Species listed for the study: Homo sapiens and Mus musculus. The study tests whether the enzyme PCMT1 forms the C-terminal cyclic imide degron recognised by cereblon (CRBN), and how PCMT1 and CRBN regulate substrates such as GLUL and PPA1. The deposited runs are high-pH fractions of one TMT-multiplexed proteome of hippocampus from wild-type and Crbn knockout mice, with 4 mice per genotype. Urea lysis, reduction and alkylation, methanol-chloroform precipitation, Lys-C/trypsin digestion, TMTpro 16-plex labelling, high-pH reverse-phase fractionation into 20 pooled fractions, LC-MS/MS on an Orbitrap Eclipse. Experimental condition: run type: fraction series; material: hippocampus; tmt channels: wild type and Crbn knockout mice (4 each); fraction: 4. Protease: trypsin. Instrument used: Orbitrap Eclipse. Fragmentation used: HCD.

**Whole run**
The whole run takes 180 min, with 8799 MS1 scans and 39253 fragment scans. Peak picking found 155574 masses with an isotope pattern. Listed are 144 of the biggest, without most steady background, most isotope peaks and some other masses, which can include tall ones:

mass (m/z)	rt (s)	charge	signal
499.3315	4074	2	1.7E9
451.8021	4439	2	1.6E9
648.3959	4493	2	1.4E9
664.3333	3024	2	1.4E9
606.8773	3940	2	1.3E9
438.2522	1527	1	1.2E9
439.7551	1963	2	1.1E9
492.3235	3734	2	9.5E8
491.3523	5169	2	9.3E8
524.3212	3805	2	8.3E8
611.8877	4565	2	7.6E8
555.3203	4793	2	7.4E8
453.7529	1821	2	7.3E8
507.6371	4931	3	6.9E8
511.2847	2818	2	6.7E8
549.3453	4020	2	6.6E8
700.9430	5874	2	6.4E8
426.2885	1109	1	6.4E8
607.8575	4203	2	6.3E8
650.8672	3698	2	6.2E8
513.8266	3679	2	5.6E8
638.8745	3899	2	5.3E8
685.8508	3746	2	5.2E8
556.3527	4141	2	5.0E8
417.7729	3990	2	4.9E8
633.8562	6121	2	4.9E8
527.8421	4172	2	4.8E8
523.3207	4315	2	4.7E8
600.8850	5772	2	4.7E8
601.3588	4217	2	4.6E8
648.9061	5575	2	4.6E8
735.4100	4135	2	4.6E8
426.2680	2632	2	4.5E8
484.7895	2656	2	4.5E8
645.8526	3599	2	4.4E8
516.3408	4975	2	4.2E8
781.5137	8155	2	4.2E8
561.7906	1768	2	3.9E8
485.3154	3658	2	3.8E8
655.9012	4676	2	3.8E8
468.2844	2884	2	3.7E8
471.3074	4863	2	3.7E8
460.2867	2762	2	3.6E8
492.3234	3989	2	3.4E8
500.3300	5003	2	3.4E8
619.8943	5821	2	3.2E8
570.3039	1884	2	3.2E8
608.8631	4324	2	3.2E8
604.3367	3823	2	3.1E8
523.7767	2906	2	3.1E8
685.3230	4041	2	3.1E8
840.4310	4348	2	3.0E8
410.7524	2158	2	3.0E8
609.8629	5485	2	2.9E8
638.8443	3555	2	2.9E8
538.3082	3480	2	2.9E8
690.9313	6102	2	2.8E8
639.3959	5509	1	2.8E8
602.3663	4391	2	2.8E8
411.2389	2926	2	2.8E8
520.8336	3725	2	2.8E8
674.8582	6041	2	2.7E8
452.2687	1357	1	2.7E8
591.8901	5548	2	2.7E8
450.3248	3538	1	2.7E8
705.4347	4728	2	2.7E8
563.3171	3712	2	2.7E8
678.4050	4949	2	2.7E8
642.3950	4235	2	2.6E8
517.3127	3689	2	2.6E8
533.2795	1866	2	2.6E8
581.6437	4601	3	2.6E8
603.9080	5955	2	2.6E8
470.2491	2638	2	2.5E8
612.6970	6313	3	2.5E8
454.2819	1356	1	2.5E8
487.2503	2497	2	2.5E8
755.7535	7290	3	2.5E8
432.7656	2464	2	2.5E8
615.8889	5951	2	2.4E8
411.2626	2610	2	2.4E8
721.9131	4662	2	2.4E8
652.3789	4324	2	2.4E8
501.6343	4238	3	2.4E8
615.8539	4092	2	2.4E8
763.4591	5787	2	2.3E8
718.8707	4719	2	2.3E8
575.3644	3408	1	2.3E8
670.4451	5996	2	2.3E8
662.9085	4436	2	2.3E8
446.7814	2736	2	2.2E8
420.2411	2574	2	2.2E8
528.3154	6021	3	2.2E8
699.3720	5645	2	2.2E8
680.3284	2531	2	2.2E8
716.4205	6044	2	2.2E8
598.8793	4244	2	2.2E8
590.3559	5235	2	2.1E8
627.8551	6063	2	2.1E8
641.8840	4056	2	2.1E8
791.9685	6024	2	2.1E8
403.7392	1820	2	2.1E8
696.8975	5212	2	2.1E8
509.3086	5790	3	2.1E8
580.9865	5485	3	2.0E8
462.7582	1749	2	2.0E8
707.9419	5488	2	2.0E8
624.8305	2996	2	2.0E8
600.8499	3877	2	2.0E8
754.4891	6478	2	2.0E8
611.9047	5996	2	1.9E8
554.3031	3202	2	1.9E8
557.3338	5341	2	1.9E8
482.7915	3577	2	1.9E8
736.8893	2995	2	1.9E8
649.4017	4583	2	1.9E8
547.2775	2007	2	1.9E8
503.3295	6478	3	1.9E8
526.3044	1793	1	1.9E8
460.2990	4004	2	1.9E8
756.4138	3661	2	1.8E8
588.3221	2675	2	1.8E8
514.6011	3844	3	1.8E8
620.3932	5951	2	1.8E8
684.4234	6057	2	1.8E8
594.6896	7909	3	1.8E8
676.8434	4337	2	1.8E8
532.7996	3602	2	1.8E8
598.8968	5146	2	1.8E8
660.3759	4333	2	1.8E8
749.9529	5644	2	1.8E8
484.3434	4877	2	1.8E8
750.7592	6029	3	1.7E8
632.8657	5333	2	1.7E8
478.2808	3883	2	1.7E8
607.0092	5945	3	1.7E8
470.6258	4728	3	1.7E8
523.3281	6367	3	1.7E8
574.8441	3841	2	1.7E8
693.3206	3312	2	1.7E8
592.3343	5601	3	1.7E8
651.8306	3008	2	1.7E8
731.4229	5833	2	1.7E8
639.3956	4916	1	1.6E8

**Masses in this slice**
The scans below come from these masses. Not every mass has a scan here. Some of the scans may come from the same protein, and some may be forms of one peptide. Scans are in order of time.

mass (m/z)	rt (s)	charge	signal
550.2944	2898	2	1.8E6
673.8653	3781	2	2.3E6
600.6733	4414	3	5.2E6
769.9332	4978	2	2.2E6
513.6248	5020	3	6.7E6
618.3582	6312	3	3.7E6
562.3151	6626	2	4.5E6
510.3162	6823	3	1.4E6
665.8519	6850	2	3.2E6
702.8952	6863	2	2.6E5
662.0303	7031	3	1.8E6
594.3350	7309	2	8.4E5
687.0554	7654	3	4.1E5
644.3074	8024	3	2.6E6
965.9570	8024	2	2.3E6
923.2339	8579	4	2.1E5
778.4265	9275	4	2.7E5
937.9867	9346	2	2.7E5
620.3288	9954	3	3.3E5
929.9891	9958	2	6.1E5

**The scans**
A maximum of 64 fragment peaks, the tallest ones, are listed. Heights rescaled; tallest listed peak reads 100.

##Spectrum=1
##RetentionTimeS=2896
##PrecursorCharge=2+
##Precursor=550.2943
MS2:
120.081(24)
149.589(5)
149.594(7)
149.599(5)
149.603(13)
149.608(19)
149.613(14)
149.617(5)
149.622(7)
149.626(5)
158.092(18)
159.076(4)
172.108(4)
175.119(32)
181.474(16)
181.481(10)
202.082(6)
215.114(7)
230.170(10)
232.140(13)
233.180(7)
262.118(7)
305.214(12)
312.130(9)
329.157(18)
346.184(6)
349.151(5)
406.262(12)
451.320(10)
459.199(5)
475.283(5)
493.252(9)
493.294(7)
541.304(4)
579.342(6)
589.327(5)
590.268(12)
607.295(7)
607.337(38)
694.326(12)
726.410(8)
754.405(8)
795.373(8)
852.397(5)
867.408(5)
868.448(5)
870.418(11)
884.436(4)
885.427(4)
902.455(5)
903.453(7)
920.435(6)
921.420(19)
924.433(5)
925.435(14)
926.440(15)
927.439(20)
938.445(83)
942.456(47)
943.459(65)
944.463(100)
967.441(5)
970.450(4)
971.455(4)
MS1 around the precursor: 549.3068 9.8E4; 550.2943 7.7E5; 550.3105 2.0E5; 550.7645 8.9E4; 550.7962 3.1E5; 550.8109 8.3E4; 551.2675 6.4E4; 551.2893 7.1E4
Peak annotations: 175.119 y1 +R, 232.140 y2 +G, 346.184 y3 +N, 493.252 y4 +F, 607.295 y5 +N, 694.326 y6 +S, 406.262 b1 +(+304.21)-T, 493.294 b2 +S, 607.337 b3 +N, 754.405 b4 +F, 868.448 b5 +N, 158.092 y1-NH3, 215.114 y2-NH3, 329.157 y3-NH3, 590.268 y5-NH3, 475.283 b2-H2O, 589.327 b3-H2O, 579.342 a3, 726.410 a4, 349.151 SNF internal, 120.081 Imm-F, 305.214 intact tag
Possible sequences:
- (+304.21)-TSNFNGR (confidence 99%)
From: Hyaluronan and proteoglycan link protein 1 (Hapln1, Q9QUP5)

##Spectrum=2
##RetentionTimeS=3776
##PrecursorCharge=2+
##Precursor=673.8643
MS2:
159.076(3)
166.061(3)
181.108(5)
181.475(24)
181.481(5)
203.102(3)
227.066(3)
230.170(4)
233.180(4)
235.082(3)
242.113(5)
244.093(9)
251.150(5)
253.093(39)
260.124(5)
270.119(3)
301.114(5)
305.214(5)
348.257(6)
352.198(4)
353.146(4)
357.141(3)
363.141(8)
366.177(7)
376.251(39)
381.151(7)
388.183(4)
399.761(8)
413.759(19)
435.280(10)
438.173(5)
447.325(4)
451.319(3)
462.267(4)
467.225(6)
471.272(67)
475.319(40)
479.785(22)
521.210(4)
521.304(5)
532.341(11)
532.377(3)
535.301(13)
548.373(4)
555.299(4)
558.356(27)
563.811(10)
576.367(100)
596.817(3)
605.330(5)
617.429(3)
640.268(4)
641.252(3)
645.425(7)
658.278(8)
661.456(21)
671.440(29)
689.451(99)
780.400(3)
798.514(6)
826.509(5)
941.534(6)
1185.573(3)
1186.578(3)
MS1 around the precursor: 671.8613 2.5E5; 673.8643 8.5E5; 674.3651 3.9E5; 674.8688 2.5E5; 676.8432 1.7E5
Peak annotations: 658.278 y6, 376.251 b1 +(+304.21)-A, 475.319 b2 +V, 576.367 b3 +T, 689.451 b4 +L, 826.509 b5 +H, 413.759 b5++, 941.534 b6 +D, 471.272 b6++, 535.301 b7++ +Q, 563.811 b8++ +G, 203.102 y2-H2O, 260.124 y3-H2O, 388.183 y4-H2O, 640.268 y6-H2O, 641.252 y6-NH3, 558.356 b3-H2O, 671.440 b4-H2O, 462.267 b6-H2O++, 555.299 b8-NH3++, 605.330 b9-H2O++, 348.257 a1, 447.325 a2, 548.373 a3, 661.456 a4, 798.514 a5, 159.076 GT internal, 244.093 DQ internal, 251.150 LH internal, 253.093 HD internal, 301.114 DQG internal, 352.198 TLH internal, 366.177 LHD internal, 381.151 HDQ internal, 438.173 HDQG internal, 467.225 TLHD internal, 305.214 intact tag
Possible sequences:
- (+304.21)-AVTLHDQGTT (confidence 99%)
From: Ubiquitin-like modifier-activating enzyme 1 (Uba1, Q02053)

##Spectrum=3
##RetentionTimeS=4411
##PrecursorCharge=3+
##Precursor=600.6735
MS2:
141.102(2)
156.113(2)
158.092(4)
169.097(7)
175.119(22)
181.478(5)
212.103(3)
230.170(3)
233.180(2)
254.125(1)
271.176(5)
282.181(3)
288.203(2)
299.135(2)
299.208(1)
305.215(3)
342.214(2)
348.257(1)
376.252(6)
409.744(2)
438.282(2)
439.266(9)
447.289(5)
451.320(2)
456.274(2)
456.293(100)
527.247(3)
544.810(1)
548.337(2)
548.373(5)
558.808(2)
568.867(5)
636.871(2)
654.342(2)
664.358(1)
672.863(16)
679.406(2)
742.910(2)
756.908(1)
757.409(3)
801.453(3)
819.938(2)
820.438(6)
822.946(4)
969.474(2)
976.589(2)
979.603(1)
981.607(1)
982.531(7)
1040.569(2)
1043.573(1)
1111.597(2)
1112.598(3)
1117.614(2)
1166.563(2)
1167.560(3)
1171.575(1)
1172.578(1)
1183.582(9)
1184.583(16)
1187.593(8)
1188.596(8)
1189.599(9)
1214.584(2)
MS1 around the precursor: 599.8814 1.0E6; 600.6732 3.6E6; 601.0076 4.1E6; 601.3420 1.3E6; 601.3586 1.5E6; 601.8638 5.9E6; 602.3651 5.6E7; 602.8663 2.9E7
Peak annotations: 175.119 y1 +R, 288.203 y2 +L, 456.293 y4 +PA, 982.531 y9, 376.252 b1 +(+304.21)-A, 447.289 b2 +A, 548.337 b3 +T, 409.744 b5++ +NR, 558.808 b8++ +PNS, 672.863 b10++ +ID, 756.908 b12++ +PA, 158.092 y1-NH3, 271.176 y2-NH3, 342.214 y3-NH3, 438.282 y4-H2O, 439.266 y4-NH3, 801.453 b5-NH3, 348.257 a1, 141.102 PA-CO internal, 169.097 PA internal, 212.103 PN internal, 282.181 PAL internal, 299.135 PNS internal, 527.247 PNSID internal, 305.215 intact tag
Possible sequences:
- (+304.21)-AATNRPNSIDPALR (confidence 99%)
From: Transitional endoplasmic reticulum ATPase (Vcp, Q01853)

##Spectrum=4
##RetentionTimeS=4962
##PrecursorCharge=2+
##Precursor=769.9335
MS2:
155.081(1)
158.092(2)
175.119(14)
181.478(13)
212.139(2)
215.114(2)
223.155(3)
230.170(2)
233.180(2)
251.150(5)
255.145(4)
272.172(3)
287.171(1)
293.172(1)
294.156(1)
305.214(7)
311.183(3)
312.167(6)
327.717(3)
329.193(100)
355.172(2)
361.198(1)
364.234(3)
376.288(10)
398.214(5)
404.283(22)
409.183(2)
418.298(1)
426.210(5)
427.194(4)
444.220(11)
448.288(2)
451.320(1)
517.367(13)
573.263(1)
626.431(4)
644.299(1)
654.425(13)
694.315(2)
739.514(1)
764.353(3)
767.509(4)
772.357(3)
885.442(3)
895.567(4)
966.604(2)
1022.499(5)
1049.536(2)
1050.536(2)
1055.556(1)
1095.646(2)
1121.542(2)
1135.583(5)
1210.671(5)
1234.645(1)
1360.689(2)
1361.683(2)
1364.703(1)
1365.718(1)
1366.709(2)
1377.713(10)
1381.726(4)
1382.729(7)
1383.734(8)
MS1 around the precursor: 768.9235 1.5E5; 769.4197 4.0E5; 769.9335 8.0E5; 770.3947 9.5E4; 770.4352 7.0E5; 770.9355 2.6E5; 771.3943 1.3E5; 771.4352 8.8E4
Peak annotations: 175.119 y1 +R, 272.172 y2 +P, 329.193 y3 +G, 444.220 y4 +N(+0.98), 573.263 y5 +E, 644.299 y6 +A, 772.357 y7 +Q, 885.442 y8 +I, 1022.499 y9 +H, 1135.583 y10 +I, 404.283 b1 +(+304.21)-V, 517.367 b2 +I, 654.425 b3 +H, 767.509 b4 +I, 895.567 b5 +Q, 448.288 b5++, 966.604 b6 +A, 1095.646 b7 +E, 1210.671 b8 +N(+0.98), 158.092 y1-NH3, 255.145 y2-NH3, 311.183 y3-H2O, 312.167 y3-NH3, 426.210 y4-H2O, 427.194 y4-NH3, 376.288 a1, 626.431 a3, 739.514 a4, 155.081 GP internal, 223.155 IH-CO internal, 251.150 IH internal, 364.234 IHI internal, 305.214 intact tag
Possible sequences:
- (+304.21)-VIHIQAEN(+0.98)GPR (confidence 99%)
From: Hyaluronan and proteoglycan link protein 1 (Hapln1, Q9QUP5)

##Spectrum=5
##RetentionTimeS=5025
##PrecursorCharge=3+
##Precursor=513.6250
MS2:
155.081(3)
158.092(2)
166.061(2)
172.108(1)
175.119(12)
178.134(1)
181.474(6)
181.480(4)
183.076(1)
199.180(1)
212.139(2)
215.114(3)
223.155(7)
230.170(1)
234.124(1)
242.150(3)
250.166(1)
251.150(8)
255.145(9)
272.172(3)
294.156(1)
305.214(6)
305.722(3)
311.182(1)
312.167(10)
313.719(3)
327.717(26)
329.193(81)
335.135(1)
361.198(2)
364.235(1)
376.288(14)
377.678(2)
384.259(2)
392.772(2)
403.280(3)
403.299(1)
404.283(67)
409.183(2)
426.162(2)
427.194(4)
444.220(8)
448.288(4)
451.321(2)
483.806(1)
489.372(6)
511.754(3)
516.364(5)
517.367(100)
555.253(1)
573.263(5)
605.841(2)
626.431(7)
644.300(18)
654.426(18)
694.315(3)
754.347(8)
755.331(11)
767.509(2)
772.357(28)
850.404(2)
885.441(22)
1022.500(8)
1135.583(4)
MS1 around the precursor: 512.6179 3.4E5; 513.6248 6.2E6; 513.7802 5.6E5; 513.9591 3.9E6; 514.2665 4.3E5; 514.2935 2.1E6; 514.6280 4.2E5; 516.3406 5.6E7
The same neutral mass as scan 4, in a different charge state. Shared peaks include scan 4's y3, y4, y5, y6, y7, y8, y9 and y10.
Peak annotations: 175.119 y1 +R, 272.172 y2 +P, 329.193 y3 +G, 444.220 y4 +N(+0.98), 573.263 y5 +E, 644.300 y6 +A, 772.357 y7 +Q, 885.441 y8 +I, 1022.500 y9 +H, 511.754 y9++, 1135.583 y10 +I, 404.283 b1 +(+304.21)-V, 517.367 b2 +I, 654.426 b3 +H, 327.717 b3++, 767.509 b4 +I, 384.259 b4++, 448.288 b5++ +Q, 483.806 b6++ +A, 605.841 b8++ +EN(+0.98), 158.092 y1-NH3, 255.145 y2-NH3, 311.182 y3-H2O, 312.167 y3-NH3, 427.194 y4-NH3, 555.253 y5-H2O, 754.347 y7-H2O, 755.331 y7-NH3, 377.678 y7-H2O++, 376.288 a1, 489.372 a2, 626.431 a3, 155.081 GP internal, 223.155 IH-CO internal, 242.150 IQ internal, 251.150 IH internal, 364.235 IHI internal, 305.214 intact tag
Possible sequences:
- (+304.21)-VIHIQAEN(+0.98)GPR (confidence 99%)
From: Hyaluronan and proteoglycan link protein 1 (Hapln1, Q9QUP5)

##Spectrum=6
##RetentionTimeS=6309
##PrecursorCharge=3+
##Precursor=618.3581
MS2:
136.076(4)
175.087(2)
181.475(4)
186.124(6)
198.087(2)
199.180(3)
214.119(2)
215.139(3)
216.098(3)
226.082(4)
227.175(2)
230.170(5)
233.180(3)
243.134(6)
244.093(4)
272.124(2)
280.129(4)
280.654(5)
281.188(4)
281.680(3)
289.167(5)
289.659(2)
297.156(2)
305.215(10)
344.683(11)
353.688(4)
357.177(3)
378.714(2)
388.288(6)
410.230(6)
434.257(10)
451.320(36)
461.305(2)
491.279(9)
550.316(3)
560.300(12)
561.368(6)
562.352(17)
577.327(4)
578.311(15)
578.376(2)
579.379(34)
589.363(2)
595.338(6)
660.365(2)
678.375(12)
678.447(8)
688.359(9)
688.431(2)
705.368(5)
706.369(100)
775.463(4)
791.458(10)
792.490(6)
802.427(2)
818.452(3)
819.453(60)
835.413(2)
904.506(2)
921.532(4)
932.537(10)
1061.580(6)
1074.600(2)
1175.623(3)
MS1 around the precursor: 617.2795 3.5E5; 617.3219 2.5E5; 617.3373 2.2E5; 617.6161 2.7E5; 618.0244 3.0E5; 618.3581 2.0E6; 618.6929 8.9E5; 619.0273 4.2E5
Peak annotations: 451.320 y1 +K(+304.21), 579.379 y2 +Q, 678.447 y3 +V, 792.490 y4 +N, 921.532 y5 +E, 434.257 b1 +(+304.21)-E, 491.279 b2 +G, 578.311 b3 +S, 706.369 b4 +Q, 819.453 b5 +L, 932.537 b6 +L, 1061.580 b7 +E, 1175.623 b8 +N, 561.368 y2-H2O, 562.352 y2-NH3, 281.680 y2-NH3++, 775.463 y4-NH3, 904.506 y5-NH3, 560.300 b3-H2O, 688.359 b4-H2O, 802.427 b5-NH3, 550.316 a3, 678.375 a4, 791.458 a5, 186.124 NV-CO internal, 198.087 SQ-H2O internal, 199.180 LL-CO internal, 214.119 NV internal, 215.139 LE-CO internal, 216.098 SQ internal, 226.082 EN-H2O internal, 227.175 LL internal, 243.134 LE internal, 244.093 EN internal, 357.177 LEN internal, 305.215 intact tag
Possible sequences:
- (+304.21)-EGSQLLENVQK(+304.21) (confidence 99%)
From: Nuclear receptor coactivator 7 (Ncoa7, Q6DFV7)

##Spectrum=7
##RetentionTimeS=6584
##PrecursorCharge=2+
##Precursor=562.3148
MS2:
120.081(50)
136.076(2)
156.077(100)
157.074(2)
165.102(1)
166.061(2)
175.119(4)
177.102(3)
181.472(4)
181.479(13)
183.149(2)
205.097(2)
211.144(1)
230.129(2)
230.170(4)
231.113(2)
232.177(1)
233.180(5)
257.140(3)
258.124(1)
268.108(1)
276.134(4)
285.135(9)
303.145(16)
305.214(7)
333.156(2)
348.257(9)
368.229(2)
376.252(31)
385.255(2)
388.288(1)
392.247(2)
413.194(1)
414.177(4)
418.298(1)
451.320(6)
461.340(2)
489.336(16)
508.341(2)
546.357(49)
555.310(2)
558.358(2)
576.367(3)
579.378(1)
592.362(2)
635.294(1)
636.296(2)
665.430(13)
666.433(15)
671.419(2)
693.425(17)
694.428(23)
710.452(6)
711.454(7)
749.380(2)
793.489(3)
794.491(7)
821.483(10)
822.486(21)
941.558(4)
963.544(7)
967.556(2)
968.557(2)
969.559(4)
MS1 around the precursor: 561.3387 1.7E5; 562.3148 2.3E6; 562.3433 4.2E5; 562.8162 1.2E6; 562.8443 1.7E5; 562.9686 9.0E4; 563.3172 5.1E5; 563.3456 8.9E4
Peak annotations: 156.077 y1 +H, 303.145 y2 +F, 635.294 y5 +GFQ, 376.252 b1 +(+304.21)-A, 489.336 b2 +L, 546.357 b3 +G, 693.425 b4 +F, 821.483 b5 +Q, 968.557 b6 +F, 285.135 y2-H2O, 413.194 y3-H2O, 414.177 y3-NH3, 348.257 a1, 461.340 a2, 665.430 a4, 793.489 a5, 177.102 GF-CO internal, 205.097 GF internal, 276.134 FQ internal, 333.156 GFQ internal, 120.081 Imm-F, 305.214 intact tag
Possible sequences:
- (+304.21)-ALGFQFH (confidence 98%)
From: Mitochondrial import inner membrane translocase subunit TIM44 (Timm44, O35857)

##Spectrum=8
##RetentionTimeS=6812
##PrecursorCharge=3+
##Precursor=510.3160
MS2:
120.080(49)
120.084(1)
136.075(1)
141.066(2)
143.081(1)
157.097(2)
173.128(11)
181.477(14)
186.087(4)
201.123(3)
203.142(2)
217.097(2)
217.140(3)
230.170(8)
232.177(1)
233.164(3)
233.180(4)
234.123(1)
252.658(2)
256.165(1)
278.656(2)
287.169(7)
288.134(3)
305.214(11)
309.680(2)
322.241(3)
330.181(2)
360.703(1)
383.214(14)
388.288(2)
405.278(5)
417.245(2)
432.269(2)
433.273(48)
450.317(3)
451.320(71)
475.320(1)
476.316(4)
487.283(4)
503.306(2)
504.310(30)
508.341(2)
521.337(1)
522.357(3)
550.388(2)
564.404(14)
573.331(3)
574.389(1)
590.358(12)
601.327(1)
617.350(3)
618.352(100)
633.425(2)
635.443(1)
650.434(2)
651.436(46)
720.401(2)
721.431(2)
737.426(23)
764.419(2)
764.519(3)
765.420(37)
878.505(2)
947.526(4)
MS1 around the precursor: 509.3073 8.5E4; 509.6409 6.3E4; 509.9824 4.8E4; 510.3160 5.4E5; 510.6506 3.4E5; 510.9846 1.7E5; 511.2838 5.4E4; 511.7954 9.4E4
Peak annotations: 451.320 y1 +K(+304.21), 564.404 y2 +I, 651.436 y3 +S, 764.519 y4 +I, 433.273 b1 +(+304.21)-Q, 504.310 b2 +A, 618.352 b3 +N, 765.420 b4 +F, 878.505 b5 +I, 633.425 y3-H2O, 487.283 b2-NH3, 601.327 b3-NH3, 947.526 b6-H2O, 405.278 a1, 476.316 a2, 590.358 a3, 737.426 a4, 173.128 IS-CO internal, 186.087 AN internal, 201.123 IS internal, 120.080 Imm-F, 305.214 intact tag
Possible sequences:
- (+304.21)-QANFISIK(+304.21) (confidence 99%)
From: Transitional endoplasmic reticulum ATPase (Vcp, Q01853)

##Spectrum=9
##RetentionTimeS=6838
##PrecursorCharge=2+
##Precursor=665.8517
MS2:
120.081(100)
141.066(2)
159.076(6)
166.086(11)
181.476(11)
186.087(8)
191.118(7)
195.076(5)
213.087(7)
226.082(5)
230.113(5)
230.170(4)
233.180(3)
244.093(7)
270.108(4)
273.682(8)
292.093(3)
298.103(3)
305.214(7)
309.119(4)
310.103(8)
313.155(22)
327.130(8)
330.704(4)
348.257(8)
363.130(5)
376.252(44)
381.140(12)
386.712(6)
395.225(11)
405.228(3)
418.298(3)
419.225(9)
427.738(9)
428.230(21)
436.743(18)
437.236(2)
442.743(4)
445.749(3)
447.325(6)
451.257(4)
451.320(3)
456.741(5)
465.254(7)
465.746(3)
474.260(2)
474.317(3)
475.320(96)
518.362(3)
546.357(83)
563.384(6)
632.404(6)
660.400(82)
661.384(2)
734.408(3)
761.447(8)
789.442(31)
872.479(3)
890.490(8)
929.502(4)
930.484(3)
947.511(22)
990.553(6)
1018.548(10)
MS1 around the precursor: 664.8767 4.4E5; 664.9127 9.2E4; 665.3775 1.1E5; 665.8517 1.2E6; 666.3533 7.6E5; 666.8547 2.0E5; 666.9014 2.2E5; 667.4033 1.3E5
Peak annotations: 166.086 y1 +F, 313.155 y2 +F, 376.252 b1 +(+304.21)-A, 475.320 b2 +V, 546.357 b3 +A, 660.400 b4 +N, 789.442 b5 +E, 890.490 b6 +T, 947.511 b7 +G, 1018.548 b8 +A, 872.479 b6-H2O, 929.502 b7-H2O, 930.484 b7-NH3, 348.257 a1, 447.325 a2, 518.362 a3, 632.404 a4, 761.447 a5, 990.553 a8, 141.066 TG-H2O internal, 159.076 TG internal, 186.087 AN internal, 226.082 NE-H2O internal, 230.113 TGA internal, 244.093 NE internal, 120.081 Imm-F, 305.214 intact tag
Possible sequences:
- (+304.21)-AVANETGAFF (confidence 99%)
From: Transitional endoplasmic reticulum ATPase (Vcp, Q01853)

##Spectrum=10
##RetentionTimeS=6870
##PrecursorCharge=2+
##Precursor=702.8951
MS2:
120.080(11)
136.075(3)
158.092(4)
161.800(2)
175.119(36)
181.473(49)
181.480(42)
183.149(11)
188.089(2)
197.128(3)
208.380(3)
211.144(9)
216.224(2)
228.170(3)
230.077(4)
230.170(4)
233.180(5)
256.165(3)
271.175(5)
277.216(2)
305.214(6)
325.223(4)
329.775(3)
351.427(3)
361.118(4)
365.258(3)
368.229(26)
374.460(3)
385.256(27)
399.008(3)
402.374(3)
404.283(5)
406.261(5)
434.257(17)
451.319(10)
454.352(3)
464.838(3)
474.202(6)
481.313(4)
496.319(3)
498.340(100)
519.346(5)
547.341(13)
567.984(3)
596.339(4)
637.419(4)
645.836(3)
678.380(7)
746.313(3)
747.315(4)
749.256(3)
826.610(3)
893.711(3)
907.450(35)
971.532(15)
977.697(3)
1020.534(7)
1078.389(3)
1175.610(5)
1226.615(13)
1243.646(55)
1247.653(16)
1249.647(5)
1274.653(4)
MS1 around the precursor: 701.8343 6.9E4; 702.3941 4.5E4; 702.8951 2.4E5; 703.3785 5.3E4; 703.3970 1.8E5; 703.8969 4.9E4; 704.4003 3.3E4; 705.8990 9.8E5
Peak annotations: 175.119 y1 +R, 385.256 y3 +PI, 498.340 y4 +I, 971.532 y8, 434.257 b1 +(+304.21)-E, 547.341 b2 +I, 678.380 b3 +M, 907.450 b5 +ND, 1020.534 b6 +I, 158.092 y1-NH3, 271.175 y2-NH3, 368.229 y3-NH3, 481.313 y4-NH3, 596.339 y5-NH3, 406.261 a1, 519.346 a2, 183.149 IP-CO internal, 211.144 IP internal, 230.077 ND internal, 361.118 MND internal, 474.202 IMND internal, 305.214 intact tag
Possible sequences:
- (+304.21)-EIMNDIPIR (confidence 98%)
From: mRNA (2'-O-methyladenosine-N(6)-)-methyltransferase (Pcif1, P59114)

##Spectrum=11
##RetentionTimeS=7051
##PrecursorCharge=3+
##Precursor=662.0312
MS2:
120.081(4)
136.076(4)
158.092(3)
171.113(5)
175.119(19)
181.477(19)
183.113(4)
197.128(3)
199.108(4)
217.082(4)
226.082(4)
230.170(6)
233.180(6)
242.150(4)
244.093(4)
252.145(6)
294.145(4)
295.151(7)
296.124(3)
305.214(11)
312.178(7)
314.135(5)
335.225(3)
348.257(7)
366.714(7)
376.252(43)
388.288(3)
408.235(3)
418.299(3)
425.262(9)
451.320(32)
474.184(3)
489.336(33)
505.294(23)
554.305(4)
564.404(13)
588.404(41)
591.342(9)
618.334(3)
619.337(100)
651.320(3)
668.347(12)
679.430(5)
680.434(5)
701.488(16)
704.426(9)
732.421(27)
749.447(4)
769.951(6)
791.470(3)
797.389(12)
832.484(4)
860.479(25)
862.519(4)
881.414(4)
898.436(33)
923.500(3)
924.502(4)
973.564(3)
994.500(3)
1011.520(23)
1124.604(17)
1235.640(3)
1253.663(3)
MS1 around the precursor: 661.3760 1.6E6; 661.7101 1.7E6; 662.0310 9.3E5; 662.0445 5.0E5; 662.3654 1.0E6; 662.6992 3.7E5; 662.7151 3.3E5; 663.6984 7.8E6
Peak annotations: 175.119 y1 +R, 312.178 y2 +H, 425.262 y3 +L, 554.305 y4 +E, 668.347 y5 +N, 797.389 y6 +E, 898.436 y7 +T, 1011.520 y8 +L, 1124.604 y9 +L, 376.252 b1 +(+304.21)-A, 505.294 b2 +E, 619.337 b3 +N, 732.421 b4 +L, 860.479 b5 +Q, 973.564 b6 +L, 158.092 y1-NH3, 295.151 y2-NH3, 408.235 y3-NH3, 651.320 y5-NH3, 881.414 y7-NH3, 994.500 y8-NH3, 1235.640 y10-NH3, 348.257 a1, 591.342 a3, 704.426 a4, 832.484 a5, 226.082 EN-H2O internal, 242.150 LQ internal, 244.093 EN internal, 474.184 TENE internal, 305.214 intact tag
Possible sequences:
- (+304.21)-AENLQLLTENELHR (confidence 99%)
From: Protein HEXIM1 (Hexim1, Q8R409)

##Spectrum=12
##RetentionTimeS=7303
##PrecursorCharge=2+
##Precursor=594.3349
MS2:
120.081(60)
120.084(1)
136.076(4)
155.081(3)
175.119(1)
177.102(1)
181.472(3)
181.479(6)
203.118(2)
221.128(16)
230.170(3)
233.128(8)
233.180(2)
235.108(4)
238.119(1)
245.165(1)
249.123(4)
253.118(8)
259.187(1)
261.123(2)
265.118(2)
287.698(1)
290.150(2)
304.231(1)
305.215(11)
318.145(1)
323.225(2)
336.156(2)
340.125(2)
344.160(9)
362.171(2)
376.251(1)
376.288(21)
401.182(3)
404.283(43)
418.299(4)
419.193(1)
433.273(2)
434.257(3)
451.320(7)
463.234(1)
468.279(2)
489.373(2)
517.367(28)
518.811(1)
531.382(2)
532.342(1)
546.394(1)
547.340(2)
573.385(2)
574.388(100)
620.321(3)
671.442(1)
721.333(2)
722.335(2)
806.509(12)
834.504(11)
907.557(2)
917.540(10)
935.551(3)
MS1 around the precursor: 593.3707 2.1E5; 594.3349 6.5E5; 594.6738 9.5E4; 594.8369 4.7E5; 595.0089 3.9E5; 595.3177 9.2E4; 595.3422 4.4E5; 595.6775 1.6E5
Peak annotations: 253.118 y2 +FS, 404.283 b1 +(+304.21)-V, 517.367 b2 +L, 574.388 b3 +G, 671.442 b4 +P, 834.504 b5 +Y, 935.551 b6 +T, 235.108 y2-H2O, 336.156 y3-H2O, 917.540 b6-H2O, 376.288 a1, 489.373 a2, 546.394 a3, 806.509 a5, 907.557 a6, 155.081 GP internal, 221.128 TF-CO internal, 233.128 PY-CO internal, 249.123 TF internal, 261.123 PY internal, 265.118 YT internal, 318.145 GPY internal, 344.160 PYT-H2O internal, 362.171 PYT internal, 419.193 GPYT internal, 120.081 Imm-F, 136.076 Imm-Y, 305.215 intact tag
Possible sequences:
- (+304.21)-VLGPYTFS (confidence 98%)
From: Ubiquitin-like modifier-activating enzyme 1 (Uba1, Q02053) (or a close relative)

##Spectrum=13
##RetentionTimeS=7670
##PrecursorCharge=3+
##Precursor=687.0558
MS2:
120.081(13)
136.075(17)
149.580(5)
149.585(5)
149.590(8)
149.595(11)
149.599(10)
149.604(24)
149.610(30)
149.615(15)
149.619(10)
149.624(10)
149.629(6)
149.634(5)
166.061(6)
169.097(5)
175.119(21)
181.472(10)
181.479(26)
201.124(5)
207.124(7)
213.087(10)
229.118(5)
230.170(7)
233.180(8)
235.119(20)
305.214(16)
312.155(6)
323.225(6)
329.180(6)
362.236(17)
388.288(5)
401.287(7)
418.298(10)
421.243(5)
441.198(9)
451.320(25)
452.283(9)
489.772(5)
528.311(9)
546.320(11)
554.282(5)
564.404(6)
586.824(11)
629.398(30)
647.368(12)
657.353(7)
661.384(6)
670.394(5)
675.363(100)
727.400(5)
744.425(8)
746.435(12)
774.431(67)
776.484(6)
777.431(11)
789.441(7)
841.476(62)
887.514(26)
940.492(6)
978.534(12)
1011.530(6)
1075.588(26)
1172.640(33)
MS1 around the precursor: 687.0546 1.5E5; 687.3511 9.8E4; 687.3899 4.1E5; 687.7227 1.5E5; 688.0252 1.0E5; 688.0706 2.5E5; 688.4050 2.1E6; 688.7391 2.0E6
Peak annotations: 175.119 y1 +R, 401.287 y3 +LL, 629.398 y5 +VE, 744.425 y6 +D, 841.476 y7 +P, 421.243 y7++, 978.534 y8 +H, 489.772 y8++, 1075.588 y9 +P, 1172.640 y10 +P, 586.824 y10++, 362.236 b1 +(+304.21)-G, 546.320 b3 +PS, 675.363 b4 +E, 774.431 b5 +V, 887.514 b6 +L, 727.400 y6-NH3, 528.311 b3-H2O, 657.353 b4-H2O, 647.368 a4, 746.435 a5, 201.124 EV-CO internal, 207.124 PH-CO internal, 213.087 PD internal, 229.118 EV internal, 235.119 PH internal, 312.155 PDV internal, 441.198 PDVE internal, 554.282 PDVEL internal, 305.214 intact tag
Possible sequences:
- (+304.21)-GPSEVLPPHPDVELLR (confidence 99%)
From: mRNA (2'-O-methyladenosine-N(6)-)-methyltransferase (Pcif1, P59114)

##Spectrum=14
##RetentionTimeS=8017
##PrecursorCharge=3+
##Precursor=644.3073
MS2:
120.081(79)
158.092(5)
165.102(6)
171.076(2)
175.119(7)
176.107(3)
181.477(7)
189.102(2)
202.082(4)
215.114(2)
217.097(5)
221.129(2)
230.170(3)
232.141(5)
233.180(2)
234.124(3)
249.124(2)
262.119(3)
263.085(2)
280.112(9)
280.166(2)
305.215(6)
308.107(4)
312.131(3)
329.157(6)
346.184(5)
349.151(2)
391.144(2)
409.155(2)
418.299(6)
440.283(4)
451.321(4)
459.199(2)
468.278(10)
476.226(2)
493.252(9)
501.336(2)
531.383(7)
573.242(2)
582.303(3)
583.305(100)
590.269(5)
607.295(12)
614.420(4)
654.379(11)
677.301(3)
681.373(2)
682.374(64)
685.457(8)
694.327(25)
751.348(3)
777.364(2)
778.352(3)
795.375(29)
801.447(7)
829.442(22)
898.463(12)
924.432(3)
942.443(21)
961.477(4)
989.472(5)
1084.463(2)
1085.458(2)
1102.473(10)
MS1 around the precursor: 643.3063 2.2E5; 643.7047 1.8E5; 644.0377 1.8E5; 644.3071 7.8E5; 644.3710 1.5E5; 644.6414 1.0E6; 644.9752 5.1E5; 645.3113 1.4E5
Against scan 1, this peptide measures about 831.33 Da heavier. Recurring here: scan 1's y1, y2, y3, y4, y5 and y6.
Peak annotations: 175.119 y1 +R, 232.141 y2 +G, 346.184 y3 +N, 493.252 y4 +F, 607.295 y5 +N, 694.327 y6 +S, 795.375 y7 +T, 942.443 y8 +F, 1102.473 y9 +C(+57.02), 468.278 b1 +(+304.21)-Y, 583.305 b2 +D, 682.374 b3 +V, 829.442 b4 +F, 989.472 b5 +C(+57.02), 158.092 y1-NH3, 215.114 y2-NH3, 329.157 y3-NH3, 476.226 y4-NH3, 590.269 y5-NH3, 677.301 y6-NH3, 777.364 y7-H2O, 778.352 y7-NH3, 924.432 y8-H2O, 1084.463 y9-H2O, 440.283 a1, 654.379 a3, 801.447 a4, 961.477 a5, 202.082 SN internal, 221.129 FT-CO internal, 234.124 NF-CO internal, 249.124 FT internal, 262.119 NF internal, 280.112 FC(+57.02)-CO internal, 308.107 FC(+57.02) internal, 349.151 SNF internal, 391.144 C(+57.02)FT-H2O internal, 409.155 C(+57.02)FT internal, 120.081 Imm-F, 305.215 intact tag, 1085.458 y9-H2O isotope
Possible sequences:
- (+304.21)-YDVFC(+57.02)FTSNFNGR (confidence 99%)
From: Hyaluronan and proteoglycan link protein 1 (Hapln1, Q9QUP5)

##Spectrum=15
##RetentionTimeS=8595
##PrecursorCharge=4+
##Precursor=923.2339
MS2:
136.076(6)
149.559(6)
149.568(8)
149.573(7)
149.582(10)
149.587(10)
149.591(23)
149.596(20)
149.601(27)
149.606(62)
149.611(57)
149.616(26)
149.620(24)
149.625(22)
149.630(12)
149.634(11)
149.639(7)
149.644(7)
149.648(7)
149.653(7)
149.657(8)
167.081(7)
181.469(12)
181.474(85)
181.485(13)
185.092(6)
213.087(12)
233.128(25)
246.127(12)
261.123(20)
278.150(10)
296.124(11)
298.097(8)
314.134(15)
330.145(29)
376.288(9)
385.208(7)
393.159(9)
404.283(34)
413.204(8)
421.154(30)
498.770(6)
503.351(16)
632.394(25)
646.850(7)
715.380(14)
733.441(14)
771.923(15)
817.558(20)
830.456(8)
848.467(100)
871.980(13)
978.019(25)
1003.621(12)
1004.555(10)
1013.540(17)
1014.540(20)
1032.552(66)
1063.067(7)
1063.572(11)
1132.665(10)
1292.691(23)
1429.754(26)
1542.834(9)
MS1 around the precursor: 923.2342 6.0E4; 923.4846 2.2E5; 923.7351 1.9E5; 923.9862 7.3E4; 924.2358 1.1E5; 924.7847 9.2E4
Peak annotations: 817.558 y4, 1003.621 y6 +GE, 1132.665 y7 +E, 646.850 y8++ +C(+57.02), 1429.754 y9 +H, 715.380 y9++, 1542.834 y10 +I, 771.923 y10++, 871.980 y12++ +TV, 978.019 y14++ +PD, 1013.540 y15++ +A, 1063.067 y16++ +V, 404.283 b1 +(+304.21)-V, 503.351 b2 +V, 632.394 b3 +E, 733.441 b4 +T, 848.467 b5 +D, 1032.552 b7 +PS, 830.456 b5-H2O, 1014.540 b7-H2O, 376.288 a1, 1004.555 a7, 167.081 PS-H2O internal, 185.092 PS internal, 213.087 DP internal, 233.128 PY-CO internal, 261.123 PY internal, 296.124 TDP-H2O internal, 298.097 HC(+57.02) internal, 314.134 TDP internal, 413.204 PDTV internal, 421.154 PYC(+57.02) internal, 136.076 Imm-Y, 1063.572 y16++ isotope
Possible sequences:
- (+304.21)-VVETDPSPYC(+57.02)IVAPDTVIHC(+57.02)EGEPIK(+304.21)R (confidence 99%)
From: Transitional endoplasmic reticulum ATPase (Vcp, Q01853)

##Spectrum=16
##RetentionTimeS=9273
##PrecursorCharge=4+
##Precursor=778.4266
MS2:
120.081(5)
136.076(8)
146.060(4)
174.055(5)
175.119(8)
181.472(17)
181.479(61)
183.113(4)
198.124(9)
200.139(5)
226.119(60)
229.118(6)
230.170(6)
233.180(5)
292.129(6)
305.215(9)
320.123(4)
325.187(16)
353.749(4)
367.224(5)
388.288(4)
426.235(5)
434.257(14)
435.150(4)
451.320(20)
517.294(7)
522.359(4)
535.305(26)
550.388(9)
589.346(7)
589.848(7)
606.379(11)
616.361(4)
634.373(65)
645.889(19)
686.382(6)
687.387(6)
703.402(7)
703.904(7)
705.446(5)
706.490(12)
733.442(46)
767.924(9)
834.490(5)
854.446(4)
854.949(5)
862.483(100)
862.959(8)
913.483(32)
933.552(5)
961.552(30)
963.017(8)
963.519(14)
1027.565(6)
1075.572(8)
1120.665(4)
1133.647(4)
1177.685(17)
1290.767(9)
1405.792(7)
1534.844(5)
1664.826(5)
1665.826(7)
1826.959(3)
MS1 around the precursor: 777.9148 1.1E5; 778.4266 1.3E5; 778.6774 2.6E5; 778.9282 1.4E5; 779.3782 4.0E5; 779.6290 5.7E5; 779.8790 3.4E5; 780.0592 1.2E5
Peak annotations: 175.119 y1 +R, 706.490 y3 +VK(+304.21), 353.749 y3++, 1120.665 y7, 1177.685 y8 +G, 589.346 y8++, 1290.767 y9 +I, 645.889 y9++, 1405.792 y10 +D, 703.402 y10++, 1534.844 y11 +E, 767.924 y11++, 862.959 y12++ +W(+3.99), 913.483 y13++ +T, 963.017 y14++ +V, 1075.572 y16++ +PQ, 434.257 b1 +(+304.21)-E, 535.305 b2 +T, 634.373 b3 +V, 733.442 b4 +V, 862.483 b5 +E, 961.552 b6 +V, 854.446 y12-NH3++, 517.294 b2-H2O, 616.361 b3-H2O, 606.379 a3, 705.446 a4, 834.490 a5, 933.552 a6, 198.124 PQ-CO internal, 226.119 PQ internal, 229.118 VE internal, 292.129 TW(+3.99) internal, 320.123 W(+3.99)E internal, 325.187 VPQ internal, 426.235 PQVT internal, 435.150 W(+3.99)ED internal, 305.215 intact tag, 589.848 y8++ isotope, 703.904 y10++ isotope, 854.949 y12-NH3++ isotope, 963.519 y14++ isotope
Possible sequences:
- (+304.21)-ETVVEVPQVTW(+3.99)EDIGGLEDVK(+304.21)R (confidence 90%)
From: Transitional endoplasmic reticulum ATPase (Vcp, Q01853)

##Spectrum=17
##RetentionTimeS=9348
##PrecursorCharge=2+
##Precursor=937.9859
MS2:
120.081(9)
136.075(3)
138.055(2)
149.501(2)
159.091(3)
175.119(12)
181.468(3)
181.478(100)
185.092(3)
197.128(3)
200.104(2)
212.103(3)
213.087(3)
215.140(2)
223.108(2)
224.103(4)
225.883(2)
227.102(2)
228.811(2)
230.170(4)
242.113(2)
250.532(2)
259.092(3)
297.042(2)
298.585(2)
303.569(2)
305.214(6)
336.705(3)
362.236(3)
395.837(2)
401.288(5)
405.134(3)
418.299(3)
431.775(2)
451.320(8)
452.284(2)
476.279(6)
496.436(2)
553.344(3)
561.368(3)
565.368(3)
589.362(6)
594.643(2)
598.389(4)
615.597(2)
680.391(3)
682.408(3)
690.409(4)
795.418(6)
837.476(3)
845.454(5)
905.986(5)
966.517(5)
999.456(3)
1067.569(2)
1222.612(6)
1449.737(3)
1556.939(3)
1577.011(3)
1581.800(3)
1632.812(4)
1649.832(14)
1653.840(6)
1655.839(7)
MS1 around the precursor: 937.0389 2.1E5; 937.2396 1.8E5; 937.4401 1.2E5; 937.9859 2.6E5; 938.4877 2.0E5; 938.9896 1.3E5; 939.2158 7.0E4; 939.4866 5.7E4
Peak annotations: 175.119 y1 +R, 401.288 y3 +IL, 362.236 b1 +(+304.21)-G, 476.279 b2 +N, 589.362 b3 +I, 690.409 b4 +T, 837.476 b5 +F, 966.517 b6 +E, 1067.569 b7 +T, 845.454 y7-CH4SO, 1222.612 y10-CH4SO, 1449.737 y12-CH4SO, 561.368 a3, 905.986 precursor-CH4SO++, 120.081 Imm-F, 305.214 intact tag
Possible sequences:
- (+304.21)-GNITFETM(+15.99)MEILR (confidence 55%)
- (+304.21)-GNITFETMM(+15.99)EILR (confidence 40%)
The fragments leave the site open.
From: Secernin-3 (Scrn3, Q3TMH2)

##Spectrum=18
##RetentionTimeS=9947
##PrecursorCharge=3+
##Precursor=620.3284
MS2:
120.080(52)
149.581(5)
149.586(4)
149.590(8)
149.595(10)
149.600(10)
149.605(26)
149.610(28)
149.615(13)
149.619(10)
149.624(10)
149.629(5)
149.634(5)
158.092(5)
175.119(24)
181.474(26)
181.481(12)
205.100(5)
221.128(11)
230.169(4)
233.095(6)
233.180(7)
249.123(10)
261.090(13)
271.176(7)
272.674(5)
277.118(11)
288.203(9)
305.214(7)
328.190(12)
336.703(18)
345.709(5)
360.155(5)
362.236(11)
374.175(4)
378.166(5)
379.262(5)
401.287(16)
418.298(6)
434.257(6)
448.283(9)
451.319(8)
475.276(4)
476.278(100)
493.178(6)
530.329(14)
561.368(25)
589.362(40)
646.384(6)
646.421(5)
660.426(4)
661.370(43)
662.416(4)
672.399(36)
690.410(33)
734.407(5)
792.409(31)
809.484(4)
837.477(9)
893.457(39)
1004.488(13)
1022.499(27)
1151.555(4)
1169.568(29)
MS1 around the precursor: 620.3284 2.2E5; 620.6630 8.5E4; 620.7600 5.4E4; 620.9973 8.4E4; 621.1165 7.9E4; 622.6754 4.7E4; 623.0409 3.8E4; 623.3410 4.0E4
Peak annotations: 175.119 y1 +R, 288.203 y2 +L, 401.287 y3 +I, 530.329 y4 +E, 661.370 y5 +M, 792.409 y6 +M, 893.457 y7 +T, 1022.499 y8 +E, 1169.568 y9 +F, 362.236 b1 +(+304.21)-G, 476.278 b2 +N, 589.362 b3 +I, 690.410 b4 +T, 837.477 b5 +F, 158.092 y1-NH3, 271.176 y2-NH3, 1004.488 y8-H2O, 1151.555 y9-H2O, 672.399 b4-H2O, 448.283 a2, 561.368 a3, 662.416 a4, 809.484 a5, 205.100 TM-CO internal, 221.128 TF-CO internal, 233.095 TM internal, 249.123 TF internal, 261.090 ME internal, 277.118 FE internal, 360.155 TFE-H2O internal, 374.175 MEI internal, 378.166 TFE internal, 493.178 ETMM internal, 120.080 Imm-F, 305.214 intact tag
Possible sequences:
- (+304.21)-GNITFETMMEILR (confidence 99%)
From: Secernin-3 (Scrn3, Q3TMH2)

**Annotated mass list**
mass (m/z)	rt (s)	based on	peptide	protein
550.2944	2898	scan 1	(+304.21)-TSNFNGR	Hapln1
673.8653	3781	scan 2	(+304.21)-AVTLHDQGTT	Uba1
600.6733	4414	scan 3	(+304.21)-AATNRPNSIDPALR	Vcp
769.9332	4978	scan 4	(+304.21)-VIHIQAEN(+0.98)GPR	Hapln1
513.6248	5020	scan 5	(+304.21)-VIHIQAEN(+0.98)GPR	Hapln1
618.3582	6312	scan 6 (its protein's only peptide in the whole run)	(+304.21)-EGSQLLENVQK(+304.21)	Ncoa7 (rests on one peptide)
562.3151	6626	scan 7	(+304.21)-ALGFQFH	Timm44
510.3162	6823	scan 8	(+304.21)-QANFISIK(+304.21)	Vcp
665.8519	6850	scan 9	(+304.21)-AVANETGAFF	Vcp
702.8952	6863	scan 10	(+304.21)-EIMNDIPIR	Pcif1
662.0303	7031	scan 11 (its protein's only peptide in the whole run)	(+304.21)-AENLQLLTENELHR	Hexim1 (rests on one peptide)
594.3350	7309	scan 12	(+304.21)-VLGPYTFS	Uba1 (or a close relative)
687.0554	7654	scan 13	(+304.21)-GPSEVLPPHPDVELLR	Pcif1
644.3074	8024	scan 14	(+304.21)-YDVFC(+57.02)FTSNFNGR	Hapln1
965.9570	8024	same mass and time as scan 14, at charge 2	(+304.21)-YDVFC(+57.02)FTSNFNGR	Hapln1
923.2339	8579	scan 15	(+304.21)-VVETDPSPYC(+57.02)IVAPDTVIHC(+57.02)EGEPIK(+304.21)R	Vcp
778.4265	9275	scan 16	(+304.21)-ETVVEVPQVTW(+3.99)EDIGGLEDVK(+304.21)R	Vcp
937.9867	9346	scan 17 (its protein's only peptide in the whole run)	(+304.21)-GNITFETM(+15.99)MEILR (site uncertain)	Scrn3 (rests on one peptide)
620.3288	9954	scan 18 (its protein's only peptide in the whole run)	(+304.21)-GNITFETMMEILR	Scrn3 (rests on one peptide)
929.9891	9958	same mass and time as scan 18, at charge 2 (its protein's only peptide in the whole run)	(+304.21)-GNITFETMMEILR	Scrn3 (rests on one peptide)

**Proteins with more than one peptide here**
- Scans 1, 4, 5 and 14: 3 peptides of Hyaluronan and proteoglycan link protein 1 (Hapln1, Q9QUP5). These scans cover residues 31-41 and 250-262 of its 356 residues.
- Scans 2 and 12: 2 peptides of Ubiquitin-like modifier-activating enzyme 1 (Uba1, Q02053). These scans cover residues 98-107 and 269-276 of its 1058 residues. 1 of the peptides could also come from a close relative.
- Scans 3, 8, 9, 15 and 16: 5 peptides of Transitional endoplasmic reticulum ATPase (Vcp, Q01853). These scans cover residues 165-191, 257-266, 345-358, 466-487 and 536-543 of its 806 residues.
- Scans 10 and 13: 2 peptides of mRNA (2'-O-methyladenosine-N(6)-)-methyltransferase (Pcif1, P59114). These scans cover residues 189-204 and 265-273 of its 706 residues.